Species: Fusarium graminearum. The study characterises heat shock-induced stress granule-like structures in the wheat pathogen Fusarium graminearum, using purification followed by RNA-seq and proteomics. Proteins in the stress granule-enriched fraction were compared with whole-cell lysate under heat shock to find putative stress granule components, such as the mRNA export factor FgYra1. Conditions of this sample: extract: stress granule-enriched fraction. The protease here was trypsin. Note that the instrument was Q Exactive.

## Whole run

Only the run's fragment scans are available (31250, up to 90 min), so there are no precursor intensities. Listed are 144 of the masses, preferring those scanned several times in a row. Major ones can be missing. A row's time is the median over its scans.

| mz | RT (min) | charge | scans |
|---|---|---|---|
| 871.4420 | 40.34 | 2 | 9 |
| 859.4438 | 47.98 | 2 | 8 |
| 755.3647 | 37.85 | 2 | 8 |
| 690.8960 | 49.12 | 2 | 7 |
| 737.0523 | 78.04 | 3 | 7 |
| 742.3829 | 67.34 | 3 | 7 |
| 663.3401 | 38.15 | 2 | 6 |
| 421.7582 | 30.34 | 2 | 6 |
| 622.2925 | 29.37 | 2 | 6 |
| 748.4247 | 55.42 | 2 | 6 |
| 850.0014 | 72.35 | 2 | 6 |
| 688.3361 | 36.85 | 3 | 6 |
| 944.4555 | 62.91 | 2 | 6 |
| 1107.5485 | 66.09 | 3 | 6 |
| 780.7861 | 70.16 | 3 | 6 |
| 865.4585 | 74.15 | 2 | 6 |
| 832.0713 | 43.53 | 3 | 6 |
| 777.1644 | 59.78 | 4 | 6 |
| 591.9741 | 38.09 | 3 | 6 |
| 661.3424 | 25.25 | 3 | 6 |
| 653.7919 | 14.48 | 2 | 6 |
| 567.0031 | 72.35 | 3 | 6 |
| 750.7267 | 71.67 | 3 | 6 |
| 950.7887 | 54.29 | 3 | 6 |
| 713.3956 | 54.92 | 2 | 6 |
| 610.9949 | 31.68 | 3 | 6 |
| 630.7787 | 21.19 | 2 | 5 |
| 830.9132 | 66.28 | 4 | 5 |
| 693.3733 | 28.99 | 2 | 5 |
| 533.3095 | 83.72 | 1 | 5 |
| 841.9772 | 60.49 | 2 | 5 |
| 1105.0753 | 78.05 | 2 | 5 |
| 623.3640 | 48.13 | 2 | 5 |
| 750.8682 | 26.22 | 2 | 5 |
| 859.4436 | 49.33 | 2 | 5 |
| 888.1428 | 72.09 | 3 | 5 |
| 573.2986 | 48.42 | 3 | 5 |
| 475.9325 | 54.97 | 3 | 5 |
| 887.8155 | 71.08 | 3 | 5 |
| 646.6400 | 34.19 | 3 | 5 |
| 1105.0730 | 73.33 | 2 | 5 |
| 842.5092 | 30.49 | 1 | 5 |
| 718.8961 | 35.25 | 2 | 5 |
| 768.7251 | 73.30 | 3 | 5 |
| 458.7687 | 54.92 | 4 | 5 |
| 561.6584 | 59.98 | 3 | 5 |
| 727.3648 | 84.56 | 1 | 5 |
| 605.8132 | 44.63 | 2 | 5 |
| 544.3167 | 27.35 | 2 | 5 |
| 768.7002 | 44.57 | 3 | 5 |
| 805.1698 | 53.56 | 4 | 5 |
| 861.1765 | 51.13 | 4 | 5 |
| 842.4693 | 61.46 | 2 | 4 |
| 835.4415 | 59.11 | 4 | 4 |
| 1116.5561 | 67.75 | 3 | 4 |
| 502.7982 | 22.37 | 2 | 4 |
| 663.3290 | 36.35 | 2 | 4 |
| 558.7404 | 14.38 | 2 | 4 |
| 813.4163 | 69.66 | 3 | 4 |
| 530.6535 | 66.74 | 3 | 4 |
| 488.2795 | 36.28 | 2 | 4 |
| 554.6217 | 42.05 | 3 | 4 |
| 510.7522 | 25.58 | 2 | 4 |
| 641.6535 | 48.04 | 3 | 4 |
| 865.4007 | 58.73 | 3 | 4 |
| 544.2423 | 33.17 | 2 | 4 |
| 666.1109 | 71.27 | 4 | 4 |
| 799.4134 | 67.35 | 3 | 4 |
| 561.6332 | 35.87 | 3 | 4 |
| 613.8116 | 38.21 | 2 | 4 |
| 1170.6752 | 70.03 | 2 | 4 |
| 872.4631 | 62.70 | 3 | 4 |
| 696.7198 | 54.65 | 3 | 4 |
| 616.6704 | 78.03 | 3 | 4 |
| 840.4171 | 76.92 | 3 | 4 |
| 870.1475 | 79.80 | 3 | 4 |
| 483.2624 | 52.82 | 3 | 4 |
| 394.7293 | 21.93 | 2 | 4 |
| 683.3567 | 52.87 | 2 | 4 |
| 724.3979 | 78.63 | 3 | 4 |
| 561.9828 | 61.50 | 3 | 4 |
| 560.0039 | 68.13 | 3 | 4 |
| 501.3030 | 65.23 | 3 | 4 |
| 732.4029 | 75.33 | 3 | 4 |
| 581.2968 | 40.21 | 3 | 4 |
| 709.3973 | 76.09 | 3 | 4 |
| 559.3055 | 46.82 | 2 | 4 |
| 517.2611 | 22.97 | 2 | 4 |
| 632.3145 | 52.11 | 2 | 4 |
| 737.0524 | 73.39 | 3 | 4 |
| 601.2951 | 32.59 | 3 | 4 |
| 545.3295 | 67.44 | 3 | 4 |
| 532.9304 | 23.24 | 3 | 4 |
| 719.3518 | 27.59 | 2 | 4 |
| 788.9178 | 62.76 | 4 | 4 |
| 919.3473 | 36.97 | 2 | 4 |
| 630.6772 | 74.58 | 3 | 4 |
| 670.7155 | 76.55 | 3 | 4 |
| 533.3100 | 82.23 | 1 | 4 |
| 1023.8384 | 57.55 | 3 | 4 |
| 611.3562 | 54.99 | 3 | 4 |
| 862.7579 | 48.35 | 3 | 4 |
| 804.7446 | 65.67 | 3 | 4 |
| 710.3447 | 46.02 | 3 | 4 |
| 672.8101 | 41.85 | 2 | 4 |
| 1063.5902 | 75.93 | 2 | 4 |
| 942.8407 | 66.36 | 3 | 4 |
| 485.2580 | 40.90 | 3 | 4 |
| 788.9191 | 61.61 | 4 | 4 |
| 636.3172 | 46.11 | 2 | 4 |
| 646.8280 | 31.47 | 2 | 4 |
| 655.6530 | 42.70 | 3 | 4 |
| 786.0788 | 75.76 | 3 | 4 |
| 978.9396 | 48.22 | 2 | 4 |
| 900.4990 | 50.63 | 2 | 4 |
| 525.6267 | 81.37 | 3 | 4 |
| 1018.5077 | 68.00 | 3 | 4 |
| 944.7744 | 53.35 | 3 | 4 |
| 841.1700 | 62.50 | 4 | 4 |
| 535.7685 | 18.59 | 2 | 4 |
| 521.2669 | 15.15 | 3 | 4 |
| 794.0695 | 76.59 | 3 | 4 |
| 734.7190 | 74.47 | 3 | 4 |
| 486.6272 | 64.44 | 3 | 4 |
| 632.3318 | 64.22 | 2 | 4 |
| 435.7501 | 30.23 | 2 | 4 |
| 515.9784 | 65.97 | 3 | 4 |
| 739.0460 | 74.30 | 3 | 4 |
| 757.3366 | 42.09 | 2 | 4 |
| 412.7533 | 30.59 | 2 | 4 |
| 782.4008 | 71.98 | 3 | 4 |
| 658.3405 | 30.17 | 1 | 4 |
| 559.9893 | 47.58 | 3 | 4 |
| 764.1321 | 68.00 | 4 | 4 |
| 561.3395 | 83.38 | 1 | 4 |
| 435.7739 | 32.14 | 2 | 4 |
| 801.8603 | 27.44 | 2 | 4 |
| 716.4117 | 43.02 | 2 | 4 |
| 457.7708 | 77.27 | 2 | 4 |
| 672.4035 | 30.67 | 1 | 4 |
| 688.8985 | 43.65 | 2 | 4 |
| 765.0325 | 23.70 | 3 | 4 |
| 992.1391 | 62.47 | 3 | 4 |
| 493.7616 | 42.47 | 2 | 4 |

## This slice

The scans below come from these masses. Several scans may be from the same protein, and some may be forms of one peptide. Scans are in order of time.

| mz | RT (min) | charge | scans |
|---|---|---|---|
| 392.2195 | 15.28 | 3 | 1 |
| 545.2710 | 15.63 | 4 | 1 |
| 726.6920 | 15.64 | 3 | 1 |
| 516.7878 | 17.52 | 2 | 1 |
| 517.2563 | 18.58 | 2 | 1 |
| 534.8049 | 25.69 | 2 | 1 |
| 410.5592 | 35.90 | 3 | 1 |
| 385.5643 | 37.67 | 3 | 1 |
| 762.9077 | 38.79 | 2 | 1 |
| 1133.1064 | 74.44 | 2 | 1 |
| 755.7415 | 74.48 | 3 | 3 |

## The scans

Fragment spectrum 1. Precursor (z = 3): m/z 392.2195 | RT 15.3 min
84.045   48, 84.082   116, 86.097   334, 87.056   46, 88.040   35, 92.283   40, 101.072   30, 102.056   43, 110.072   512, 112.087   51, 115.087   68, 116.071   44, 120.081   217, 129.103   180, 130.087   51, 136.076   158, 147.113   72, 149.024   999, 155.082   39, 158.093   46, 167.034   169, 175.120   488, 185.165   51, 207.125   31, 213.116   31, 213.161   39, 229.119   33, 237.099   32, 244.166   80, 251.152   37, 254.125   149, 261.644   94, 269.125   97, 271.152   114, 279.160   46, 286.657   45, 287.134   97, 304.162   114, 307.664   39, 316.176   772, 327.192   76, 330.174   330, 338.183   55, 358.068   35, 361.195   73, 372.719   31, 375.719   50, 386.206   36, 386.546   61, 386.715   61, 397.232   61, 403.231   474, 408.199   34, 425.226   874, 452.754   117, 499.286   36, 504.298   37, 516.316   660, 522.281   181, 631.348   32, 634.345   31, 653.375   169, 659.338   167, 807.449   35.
Peak labels:
- 175.120: y1
- 304.162: y2
- 403.231: y3
- 516.316: y4
- 653.375: y5
- 327.192: y5 2+
- 375.719: y6 2+
- 807.449: y7
- 452.754: y8 2+
- 271.152: b2
- 425.226: b4
- 213.116: b4 2+
- 522.281: b5
- 261.644: b5 2+
- 659.338: b6
- 330.174: b6 2+
- 386.715: b7 2+
- 158.093: y1-NH3
- 287.134: y2-NH3
- 386.206: y3-NH3
- 499.286: y4-NH3
- 254.125: b2-NH3
- 408.199: b4-NH3
- 87.056: a1
- 397.232: a4
- 631.348: a6
- 386.546: precursor-NH3 3+
- 155.082: internal-PG
- 185.165: internal-LV-CO
- 213.161: internal-LV
- 229.119: internal-VE
- 251.152: internal-HL
- 84.045: E-H2O immonium
- 86.097: L/I immonium
- 102.056: E immonium
- 110.072: H immonium
- 112.087: R-NH3 immonium
Proposed peptides:
  NRPGPHLVER [99%]

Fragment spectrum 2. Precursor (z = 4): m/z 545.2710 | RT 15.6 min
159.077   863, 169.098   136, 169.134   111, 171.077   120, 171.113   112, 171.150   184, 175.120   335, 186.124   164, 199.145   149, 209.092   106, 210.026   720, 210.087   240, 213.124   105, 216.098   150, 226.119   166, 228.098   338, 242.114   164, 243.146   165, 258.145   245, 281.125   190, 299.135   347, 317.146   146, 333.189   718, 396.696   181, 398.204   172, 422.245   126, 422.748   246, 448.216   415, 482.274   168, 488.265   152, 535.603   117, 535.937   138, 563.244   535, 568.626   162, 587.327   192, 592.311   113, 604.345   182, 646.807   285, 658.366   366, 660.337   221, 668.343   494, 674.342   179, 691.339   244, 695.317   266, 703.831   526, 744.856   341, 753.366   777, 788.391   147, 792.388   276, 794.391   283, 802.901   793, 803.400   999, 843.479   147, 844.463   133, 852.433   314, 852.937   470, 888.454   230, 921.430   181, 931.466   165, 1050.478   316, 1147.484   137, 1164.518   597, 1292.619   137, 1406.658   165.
Peak labels:
- 175.120: y1
- 333.189: y3
- 448.216: y4
- 563.244: y5
- 691.339: y6
- 792.388: y7
- 396.696: y7 2+
- 921.430: y8
- 1050.478: y9
- 1164.518: y10
- 1292.619: y11
- 646.807: y11 2+
- 1406.658: y12
- 703.831: y12 2+
- 753.366: y13 2+
- 802.901: y14 2+
- 535.603: y14 3+
- 852.433: y15 2+
- 568.626: y15 3+
- 592.311: y16 3+
- 931.466: y17 2+
- 159.077: b2
- 216.098: b3
- 317.146: b4
- 1147.484: y10-NH3
- 695.317: y12-NH3 2+
- 744.856: y13-NH3 2+
- 794.391: y14-NH3 2+
- 299.135: b4-H2O
- 171.113: internal-AV
- 171.150: internal-VV-CO
- 199.145: internal-VV
- 243.146: internal-NK
- 258.145: internal-SAV
- 535.937: y14 3+ M+1
- 803.400: y14 2+ M+1
- 852.937: y15 2+ M+1
Proposed peptides:
  SAGTSAVVVNKNEETKDDGTR [99%]

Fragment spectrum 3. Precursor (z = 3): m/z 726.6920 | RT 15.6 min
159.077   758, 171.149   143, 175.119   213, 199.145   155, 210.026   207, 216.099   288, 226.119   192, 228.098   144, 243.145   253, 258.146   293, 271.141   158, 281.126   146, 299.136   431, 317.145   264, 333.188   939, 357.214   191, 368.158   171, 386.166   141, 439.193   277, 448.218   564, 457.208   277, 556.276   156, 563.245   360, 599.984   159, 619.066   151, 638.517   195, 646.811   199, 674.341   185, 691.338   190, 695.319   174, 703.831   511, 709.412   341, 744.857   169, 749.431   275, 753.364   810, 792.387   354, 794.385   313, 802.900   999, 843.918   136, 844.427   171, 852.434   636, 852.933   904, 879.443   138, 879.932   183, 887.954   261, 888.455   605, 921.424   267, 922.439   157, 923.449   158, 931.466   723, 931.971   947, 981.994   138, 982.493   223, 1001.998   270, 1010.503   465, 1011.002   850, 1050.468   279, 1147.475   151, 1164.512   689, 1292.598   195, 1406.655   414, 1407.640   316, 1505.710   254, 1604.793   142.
The same neutral mass as scan 2, at another charge and at about the same time. Recurring here: scan 2's y11, y11 2+, y12, y12 2+, y13 2+, y14 2+, y15 2+ and y17 2+.
Peak labels:
- 175.119: y1
- 333.188: y3
- 448.218: y4
- 563.245: y5
- 691.338: y6
- 792.387: y7
- 921.424: y8
- 1050.468: y9
- 1164.512: y10
- 1292.598: y11
- 646.811: y11 2+
- 1406.655: y12
- 703.831: y12 2+
- 1505.710: y13
- 753.364: y13 2+
- 1604.793: y14
- 802.900: y14 2+
- 852.434: y15 2+
- 887.954: y16 2+
- 931.466: y17 2+
- 981.994: y18 2+
- 1010.503: y19 2+
- 159.077: b2
- 216.099: b3
- 317.145: b4
- 923.449: b18 2+
- 695.319: y12-NH3 2+
- 744.857: y13-NH3 2+
- 794.385: y14-NH3 2+
- 843.918: y15-NH3 2+
- 879.443: y16-NH3 2+
- 1001.998: y19-NH3 2+
- 299.136: b4-H2O
- 386.166: b5-H2O
- 457.208: b6-H2O
- 556.276: b7-H2O
- 171.149: internal-VV-CO
- 199.145: internal-VV
- 243.145: internal-NK
- 258.146: internal-SAV
- 357.214: internal-SAVV
- 844.427: y15-NH3 2+ M+1
- 852.933: y15 2+ M+1
- 931.971: y17 2+ M+1
- 982.493: y18 2+ M+1
- 1011.002: y19 2+ M+1
Proposed peptides:
  SAGTSAVVVNKNEETKDDGTR [99%]

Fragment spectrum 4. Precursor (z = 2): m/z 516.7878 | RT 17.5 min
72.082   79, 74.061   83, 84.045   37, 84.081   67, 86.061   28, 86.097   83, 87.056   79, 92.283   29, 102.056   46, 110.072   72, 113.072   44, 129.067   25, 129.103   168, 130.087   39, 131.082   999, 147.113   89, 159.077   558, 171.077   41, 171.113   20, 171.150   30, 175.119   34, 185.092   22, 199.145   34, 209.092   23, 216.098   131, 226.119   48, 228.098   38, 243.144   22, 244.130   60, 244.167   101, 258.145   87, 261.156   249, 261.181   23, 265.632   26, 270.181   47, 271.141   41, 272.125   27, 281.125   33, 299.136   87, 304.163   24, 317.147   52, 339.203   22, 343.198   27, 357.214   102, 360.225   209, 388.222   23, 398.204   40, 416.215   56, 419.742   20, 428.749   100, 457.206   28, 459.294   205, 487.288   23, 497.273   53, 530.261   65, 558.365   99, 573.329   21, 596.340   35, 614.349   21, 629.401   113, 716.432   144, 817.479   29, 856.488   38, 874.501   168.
Against scan 3, this peptide measures about 1145.49 Da lighter. Shared peaks include scan 3's b2, b3 and b4. Moved by the same mass: that scan's y12 to 261.156 (y2 here), y13 to 360.225 (y3 here), y14 to 459.294 (y4 here).
Peak labels:
- 147.113: y1
- 261.156: y2
- 360.225: y3
- 459.294: y4
- 558.365: y5
- 629.401: y6
- 716.432: y7
- 817.479: y8
- 874.501: y9
- 159.077: b2
- 216.098: b3
- 317.147: b4
- 129.103: y1-H2O
- 130.087: y1-NH3
- 243.144: y2-H2O
- 244.130: y2-NH3
- 343.198: y3-NH3
- 856.488: y9-H2O
- 428.749: y9-H2O 2+
- 299.136: b4-H2O
- 457.206: b6-H2O
- 131.082: a2
- 129.067: internal-AG
- 171.113: internal-AV
- 171.150: internal-VV-CO
- 199.145: internal-VV
- 258.145: internal-SAV
- 270.181: internal-AVV
- 357.214: internal-SAVV
- 72.082: V immonium
- 74.061: T immonium
- 84.081: K-NH3 immonium
- 87.056: N immonium
Proposed peptides:
  SAGTSAVVVNK [99%]

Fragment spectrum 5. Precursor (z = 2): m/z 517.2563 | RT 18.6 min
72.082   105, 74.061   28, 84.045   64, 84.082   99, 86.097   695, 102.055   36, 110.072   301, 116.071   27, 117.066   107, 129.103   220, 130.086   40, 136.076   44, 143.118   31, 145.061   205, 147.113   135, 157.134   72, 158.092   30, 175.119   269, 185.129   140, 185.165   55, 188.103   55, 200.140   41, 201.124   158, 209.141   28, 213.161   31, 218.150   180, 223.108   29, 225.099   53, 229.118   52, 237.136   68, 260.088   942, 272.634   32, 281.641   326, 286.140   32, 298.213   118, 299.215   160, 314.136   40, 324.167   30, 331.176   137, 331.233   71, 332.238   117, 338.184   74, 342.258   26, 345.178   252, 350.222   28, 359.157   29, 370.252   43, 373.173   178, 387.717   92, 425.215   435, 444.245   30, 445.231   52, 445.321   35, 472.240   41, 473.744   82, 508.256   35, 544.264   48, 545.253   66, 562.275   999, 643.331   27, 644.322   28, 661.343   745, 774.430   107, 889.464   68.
Peak labels:
- 175.119: y1
- 338.184: y2
- 425.215: y3
- 562.275: y4
- 281.641: y4 2+
- 661.343: y5
- 331.176: y5 2+
- 774.430: y6
- 387.717: y6 2+
- 445.231: y7 2+
- 473.744: y8 2+
- 145.061: b2
- 260.088: b3
- 373.173: b4
- 472.240: b5
- 158.092: y1-NH3
- 544.264: y4-H2O
- 545.253: y4-NH3
- 272.634: y4-H2O 2+
- 643.331: y5-H2O
- 644.322: y5-NH3
- 117.066: a2
- 345.178: a4
- 444.245: a5
- 508.256: precursor-H2O 2+
- 185.165: internal-IV-CO
- 201.124: internal-DI-CO
- 209.141: internal-VH-CO
- 213.161: internal-IV
- 225.099: internal-HS
- 229.118: internal-DI
- 237.136: internal-VH
- 286.140: internal-GDI
- 324.167: internal-VHS
- 350.222: internal-IVH
- 72.082: V immonium
- 86.097: L/I immonium
- 110.072: H immonium
- 136.076: Y immonium
Proposed peptides:
  SGDIVHSYR [99%]

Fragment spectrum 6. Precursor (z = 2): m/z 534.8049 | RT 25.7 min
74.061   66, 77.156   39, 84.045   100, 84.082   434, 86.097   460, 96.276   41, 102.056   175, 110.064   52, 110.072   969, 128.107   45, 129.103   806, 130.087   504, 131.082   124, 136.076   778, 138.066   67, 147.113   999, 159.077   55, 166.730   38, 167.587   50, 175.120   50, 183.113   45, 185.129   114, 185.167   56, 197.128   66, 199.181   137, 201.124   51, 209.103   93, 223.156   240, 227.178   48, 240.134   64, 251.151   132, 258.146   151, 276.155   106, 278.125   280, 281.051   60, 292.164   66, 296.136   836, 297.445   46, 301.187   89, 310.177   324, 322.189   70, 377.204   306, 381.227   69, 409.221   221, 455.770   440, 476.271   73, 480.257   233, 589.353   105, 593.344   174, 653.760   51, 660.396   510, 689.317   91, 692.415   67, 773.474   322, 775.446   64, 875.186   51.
Peak labels:
- 147.113: y1
- 276.155: y2
- 377.204: y3
- 476.271: y4
- 589.353: y5
- 660.396: y6
- 773.474: y7
- 455.770: y8 2+
- 159.077: b2
- 296.136: b3
- 409.221: b4
- 480.257: b5
- 593.344: b6
- 692.415: b7
- 129.103: y1-H2O
- 130.087: y1-NH3
- 258.146: y2-H2O
- 322.189: y6-NH3 2+
- 278.125: b3-H2O
- 775.446: b8-H2O
- 131.082: a2
- 381.227: a4
- 183.113: internal-VT-H2O
- 185.129: internal-IA
- 201.124: internal-VT
- 209.103: internal-AH
- 223.156: internal-HI-CO
- 251.151: internal-HI
- 74.061: T immonium
- 84.045: E-H2O immonium
- 84.082: K-NH3 immonium
- 86.097: L/I immonium
- 102.056: E immonium
- 110.072: H immonium
Proposed peptides:
  SAHIALVTEK [99%]

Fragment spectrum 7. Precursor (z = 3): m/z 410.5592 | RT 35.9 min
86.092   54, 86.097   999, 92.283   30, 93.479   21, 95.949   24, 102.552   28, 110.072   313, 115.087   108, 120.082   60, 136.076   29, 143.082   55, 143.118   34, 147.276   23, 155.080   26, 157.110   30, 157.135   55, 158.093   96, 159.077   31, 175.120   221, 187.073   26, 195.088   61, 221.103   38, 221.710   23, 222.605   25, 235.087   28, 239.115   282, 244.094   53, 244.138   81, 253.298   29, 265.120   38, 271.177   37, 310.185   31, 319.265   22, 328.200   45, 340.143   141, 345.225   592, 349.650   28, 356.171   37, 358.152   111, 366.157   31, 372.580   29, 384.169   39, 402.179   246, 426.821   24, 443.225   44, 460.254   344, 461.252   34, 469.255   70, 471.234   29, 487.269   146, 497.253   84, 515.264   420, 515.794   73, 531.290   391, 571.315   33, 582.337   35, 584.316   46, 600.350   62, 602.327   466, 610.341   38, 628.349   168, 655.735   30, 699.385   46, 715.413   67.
Peak labels:
- 175.120: y1
- 345.225: y3
- 460.254: y4
- 531.290: y5
- 602.327: y6
- 715.413: y7
- 239.115: b2
- 402.179: b3
- 515.264: b4
- 628.349: b5
- 699.385: b6
- 443.225: b8 2+
- 157.110: y1-H2O
- 158.093: y1-NH3
- 271.177: y2-NH3
- 328.200: y3-NH3
- 584.316: y6-H2O
- 221.103: b2-H2O
- 384.169: b3-H2O
- 497.253: b4-H2O
- 610.341: b5-H2O
- 487.269: a4
- 600.350: a5
- 115.087: internal-AA-CO
- 143.082: internal-AA
- 159.077: internal-AD-CO
- 187.073: internal-AD
- 244.094: internal-ADG
- 265.120: internal-TY
- 86.097: L/I immonium
- 110.072: H immonium
- 136.076: Y immonium
Proposed peptides:
  HTYILAADGLR [99%]

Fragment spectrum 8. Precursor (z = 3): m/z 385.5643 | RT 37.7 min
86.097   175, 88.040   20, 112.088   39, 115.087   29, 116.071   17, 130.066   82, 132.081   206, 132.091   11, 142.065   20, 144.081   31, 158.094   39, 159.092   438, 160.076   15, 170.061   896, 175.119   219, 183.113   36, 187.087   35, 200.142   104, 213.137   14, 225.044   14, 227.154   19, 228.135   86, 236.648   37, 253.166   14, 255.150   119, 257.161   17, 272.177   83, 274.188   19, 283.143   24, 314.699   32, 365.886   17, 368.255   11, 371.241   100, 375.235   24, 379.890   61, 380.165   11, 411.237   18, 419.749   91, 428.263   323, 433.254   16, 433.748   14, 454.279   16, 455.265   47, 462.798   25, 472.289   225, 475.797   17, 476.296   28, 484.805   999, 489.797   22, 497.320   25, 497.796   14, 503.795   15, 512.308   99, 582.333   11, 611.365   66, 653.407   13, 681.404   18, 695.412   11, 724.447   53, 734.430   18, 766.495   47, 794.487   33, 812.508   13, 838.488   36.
Peak labels:
- 175.119: y1
- 274.188: y2
- 375.235: y3
- 472.289: y4
- 236.648: y4 2+
- 314.699: y5 2+
- 371.241: y6 2+
- 428.263: y7 2+
- 484.805: y8 2+
- 158.094: y1-NH3
- 257.161: y2-NH3
- 454.279: y4-H2O
- 455.265: y4-NH3
- 228.135: y4-NH3 2+
- 611.365: y5-NH3
- 724.447: y6-NH3
- 838.488: y7-NH3
- 419.749: y7-NH3 2+
- 475.797: y8-H2O 2+
- 476.296: y8-NH3 2+
- 272.177: a2
- 379.890: precursor-NH3 3+
- 497.320: internal-LNIR
- 86.097: L/I immonium
- 112.088: R-NH3 immonium
- 159.092: W immonium
Proposed peptides:
  WLNIRPTVR [99%]

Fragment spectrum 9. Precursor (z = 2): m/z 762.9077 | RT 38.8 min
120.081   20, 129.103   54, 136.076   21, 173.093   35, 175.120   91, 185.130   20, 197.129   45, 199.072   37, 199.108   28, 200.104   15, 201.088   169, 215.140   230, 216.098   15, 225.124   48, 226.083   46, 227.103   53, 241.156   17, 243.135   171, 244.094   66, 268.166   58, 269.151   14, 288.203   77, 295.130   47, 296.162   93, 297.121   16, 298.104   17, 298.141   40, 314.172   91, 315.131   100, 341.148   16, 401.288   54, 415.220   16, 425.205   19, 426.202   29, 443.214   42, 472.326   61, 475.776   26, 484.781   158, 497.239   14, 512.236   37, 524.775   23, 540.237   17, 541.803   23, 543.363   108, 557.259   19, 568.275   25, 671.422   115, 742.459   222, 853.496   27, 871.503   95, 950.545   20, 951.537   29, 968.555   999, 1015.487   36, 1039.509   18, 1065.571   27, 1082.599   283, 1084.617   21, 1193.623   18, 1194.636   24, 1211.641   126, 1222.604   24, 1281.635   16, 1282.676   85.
Peak labels:
- 175.120: y1
- 288.203: y2
- 401.288: y3
- 472.326: y4
- 543.363: y5
- 671.422: y6
- 742.459: y7
- 871.503: y8
- 968.555: y9
- 484.781: y9 2+
- 1082.599: y10
- 541.803: y10 2+
- 1211.641: y11
- 1282.676: y12
- 243.135: b2
- 314.172: b3
- 443.214: b4
- 557.259: b5
- 853.496: y8-H2O
- 950.545: y9-H2O
- 951.537: y9-NH3
- 475.776: y9-H2O 2+
- 1065.571: y10-NH3
- 1193.623: y11-H2O
- 225.124: b2-H2O
- 296.162: b3-H2O
- 425.205: b4-H2O
- 540.237: b5-NH3
- 215.140: a2
- 415.220: a4
- 173.093: internal-AE-CO
- 185.130: internal-LA
- 199.108: internal-PE-CO
- 200.104: internal-AQ
- 201.088: internal-AE
- 216.098: internal-EN-CO
- 226.083: internal-EN-H2O
- 227.103: internal-PE
- 244.094: internal-EN
- 297.121: internal-AEN-H2O
- 298.141: internal-PEA
- 315.131: internal-AEN
- 341.148: internal-ENP
- 426.202: internal-PEAQ
- 497.239: internal-PEAQA
- 568.275: internal-PEAQAA
- 1194.636: y11-H2O M+1
Proposed peptides:
  ELAENPEAQAAILR [99%]

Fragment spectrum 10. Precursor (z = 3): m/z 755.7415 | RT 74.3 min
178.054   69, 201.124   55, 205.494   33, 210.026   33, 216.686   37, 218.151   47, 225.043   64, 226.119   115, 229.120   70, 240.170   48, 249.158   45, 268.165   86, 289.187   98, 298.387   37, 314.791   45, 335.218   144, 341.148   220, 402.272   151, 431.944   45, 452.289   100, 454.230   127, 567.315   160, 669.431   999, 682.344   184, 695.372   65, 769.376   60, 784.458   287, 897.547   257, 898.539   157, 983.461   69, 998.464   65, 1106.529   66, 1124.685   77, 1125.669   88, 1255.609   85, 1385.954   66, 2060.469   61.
Peak labels:
- 218.151: y2
- 289.187: y3
- 402.272: y4
- 669.431: y7
- 335.218: y7 2+
- 784.458: y8
- 897.547: y9
- 1124.685: y12
- 695.372: b7
- 1255.609: b13
- 201.124: y2-NH3
- 226.119: internal-PQ
- 229.120: internal-DL
- 268.165: internal-GIP
- 341.148: internal-PQD
- 452.289: internal-PGILA
- 454.230: internal-IPQD
- 567.315: internal-PQDLL
- 682.344: internal-PQDLLD
Proposed peptides:
  AGIPQDLLDSMGGIIDPGILAAK [90%]

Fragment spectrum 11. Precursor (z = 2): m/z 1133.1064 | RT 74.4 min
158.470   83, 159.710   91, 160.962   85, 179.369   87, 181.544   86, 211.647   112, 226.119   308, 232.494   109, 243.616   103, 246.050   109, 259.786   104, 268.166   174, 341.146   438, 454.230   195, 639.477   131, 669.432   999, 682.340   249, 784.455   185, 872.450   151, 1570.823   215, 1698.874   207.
Peak labels:
- 669.432: y7
- 784.455: y8
- 1570.823: y16
- 268.166: internal-GIP
- 341.146: internal-PQD
- 454.230: internal-IPQD
- 682.340: internal-PQDLLD
Proposed peptides:
  AGIPQDLLDSMGGIIDPGILAAK [60%]

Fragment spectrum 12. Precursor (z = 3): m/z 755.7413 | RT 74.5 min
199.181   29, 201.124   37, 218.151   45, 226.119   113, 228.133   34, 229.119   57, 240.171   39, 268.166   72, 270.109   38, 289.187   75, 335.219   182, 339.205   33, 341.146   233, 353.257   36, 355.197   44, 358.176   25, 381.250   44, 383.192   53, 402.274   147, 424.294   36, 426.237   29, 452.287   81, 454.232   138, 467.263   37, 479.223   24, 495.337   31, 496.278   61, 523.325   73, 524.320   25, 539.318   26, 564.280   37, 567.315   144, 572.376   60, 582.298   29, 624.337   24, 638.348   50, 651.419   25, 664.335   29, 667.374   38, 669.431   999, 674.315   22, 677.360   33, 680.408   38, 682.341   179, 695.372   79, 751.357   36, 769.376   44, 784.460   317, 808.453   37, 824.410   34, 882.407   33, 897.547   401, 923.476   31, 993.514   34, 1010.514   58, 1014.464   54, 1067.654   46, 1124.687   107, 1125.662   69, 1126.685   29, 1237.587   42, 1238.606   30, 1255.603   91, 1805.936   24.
The same precursor as scan 10 and at about the same time. The peaks in common include that scan's y2, y3, y4, y7, y7 2+, y8, y9 and y12.
Peak labels:
- 218.151: y2
- 289.187: y3
- 402.274: y4
- 572.376: y6
- 669.431: y7
- 335.219: y7 2+
- 784.460: y8
- 897.547: y9
- 1067.654: y11
- 1124.687: y12
- 339.205: b4
- 467.263: b5
- 582.298: b6
- 695.372: b7
- 808.453: b8
- 923.476: b9
- 1010.514: b10
- 1255.603: b13
- 201.124: y2-NH3
- 564.280: b6-H2O
- 677.360: b7-H2O
- 1237.587: b13-H2O
- 226.119: internal-PQ
- 228.133: internal-GGI
- 229.119: internal-DL
- 268.166: internal-GIP
- 270.109: internal-DPG
- 341.146: internal-PQD
- 381.250: internal-PGIL
- 383.192: internal-IDPG
- 452.287: internal-PGILA
- 454.232: internal-IPQD
- 523.325: internal-PGILAA
- 567.315: internal-PQDLL
- 682.341: internal-PQDLLD
Proposed peptides:
  AGIPQDLLDSMGGIIDPGILAAK [98%]

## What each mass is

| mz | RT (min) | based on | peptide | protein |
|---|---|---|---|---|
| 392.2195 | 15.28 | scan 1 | NRPGPHLVER | Large ribosomal subunit protein uL2m (A0A2H3FU39) |
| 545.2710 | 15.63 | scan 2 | SAGTSAVVVNKNEETKDDGTR | Large ribosomal subunit protein uL2m (A0A2H3FU39) |
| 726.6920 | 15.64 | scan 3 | SAGTSAVVVNKNEETKDDGTR | Large ribosomal subunit protein uL2m (A0A2H3FU39) |
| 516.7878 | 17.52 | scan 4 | SAGTSAVVVNK | Large ribosomal subunit protein uL2m (A0A2H3FU39) |
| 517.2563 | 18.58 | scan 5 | SGDIVHSYR | Large ribosomal subunit protein uL2m (A0A2H3FU39) |
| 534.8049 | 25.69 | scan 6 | SAHIALVTEK | Large ribosomal subunit protein uL2m (A0A2H3FU39) |
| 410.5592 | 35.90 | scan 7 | HTYILAADGLR | Large ribosomal subunit protein uL2m (A0A2H3FU39) |
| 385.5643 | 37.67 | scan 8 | WLNIRPTVR | Large ribosomal subunit protein uL2m (A0A2H3FU39) |
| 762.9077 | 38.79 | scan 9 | ELAENPEAQAAILR | Large ribosomal subunit protein uL2m (A0A2H3FU39) |
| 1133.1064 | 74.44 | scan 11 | AGIPQDLLDSMGGIIDPGILAAK (uncertain) | Large ribosomal subunit protein uL2m (A0A2H3FU39), if the peptide is right |
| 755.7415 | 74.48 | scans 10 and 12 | AGIPQDLLDSMGGIIDPGILAAK | Large ribosomal subunit protein uL2m (A0A2H3FU39) |

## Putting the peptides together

- Scans 1, 2, 3, 4, 5, 6, 7, 8, 9, 10 and 12: 9 peptides of Large ribosomal subunit protein uL2m (FUG_LOCUS580563, A0A2H3FU39, Gibberella zeae). These scans cover residues 43-56, 124-133, 141-150, 155-197, 232-252 and 300-308 of its 372 residues. Scan 11 may belong here too.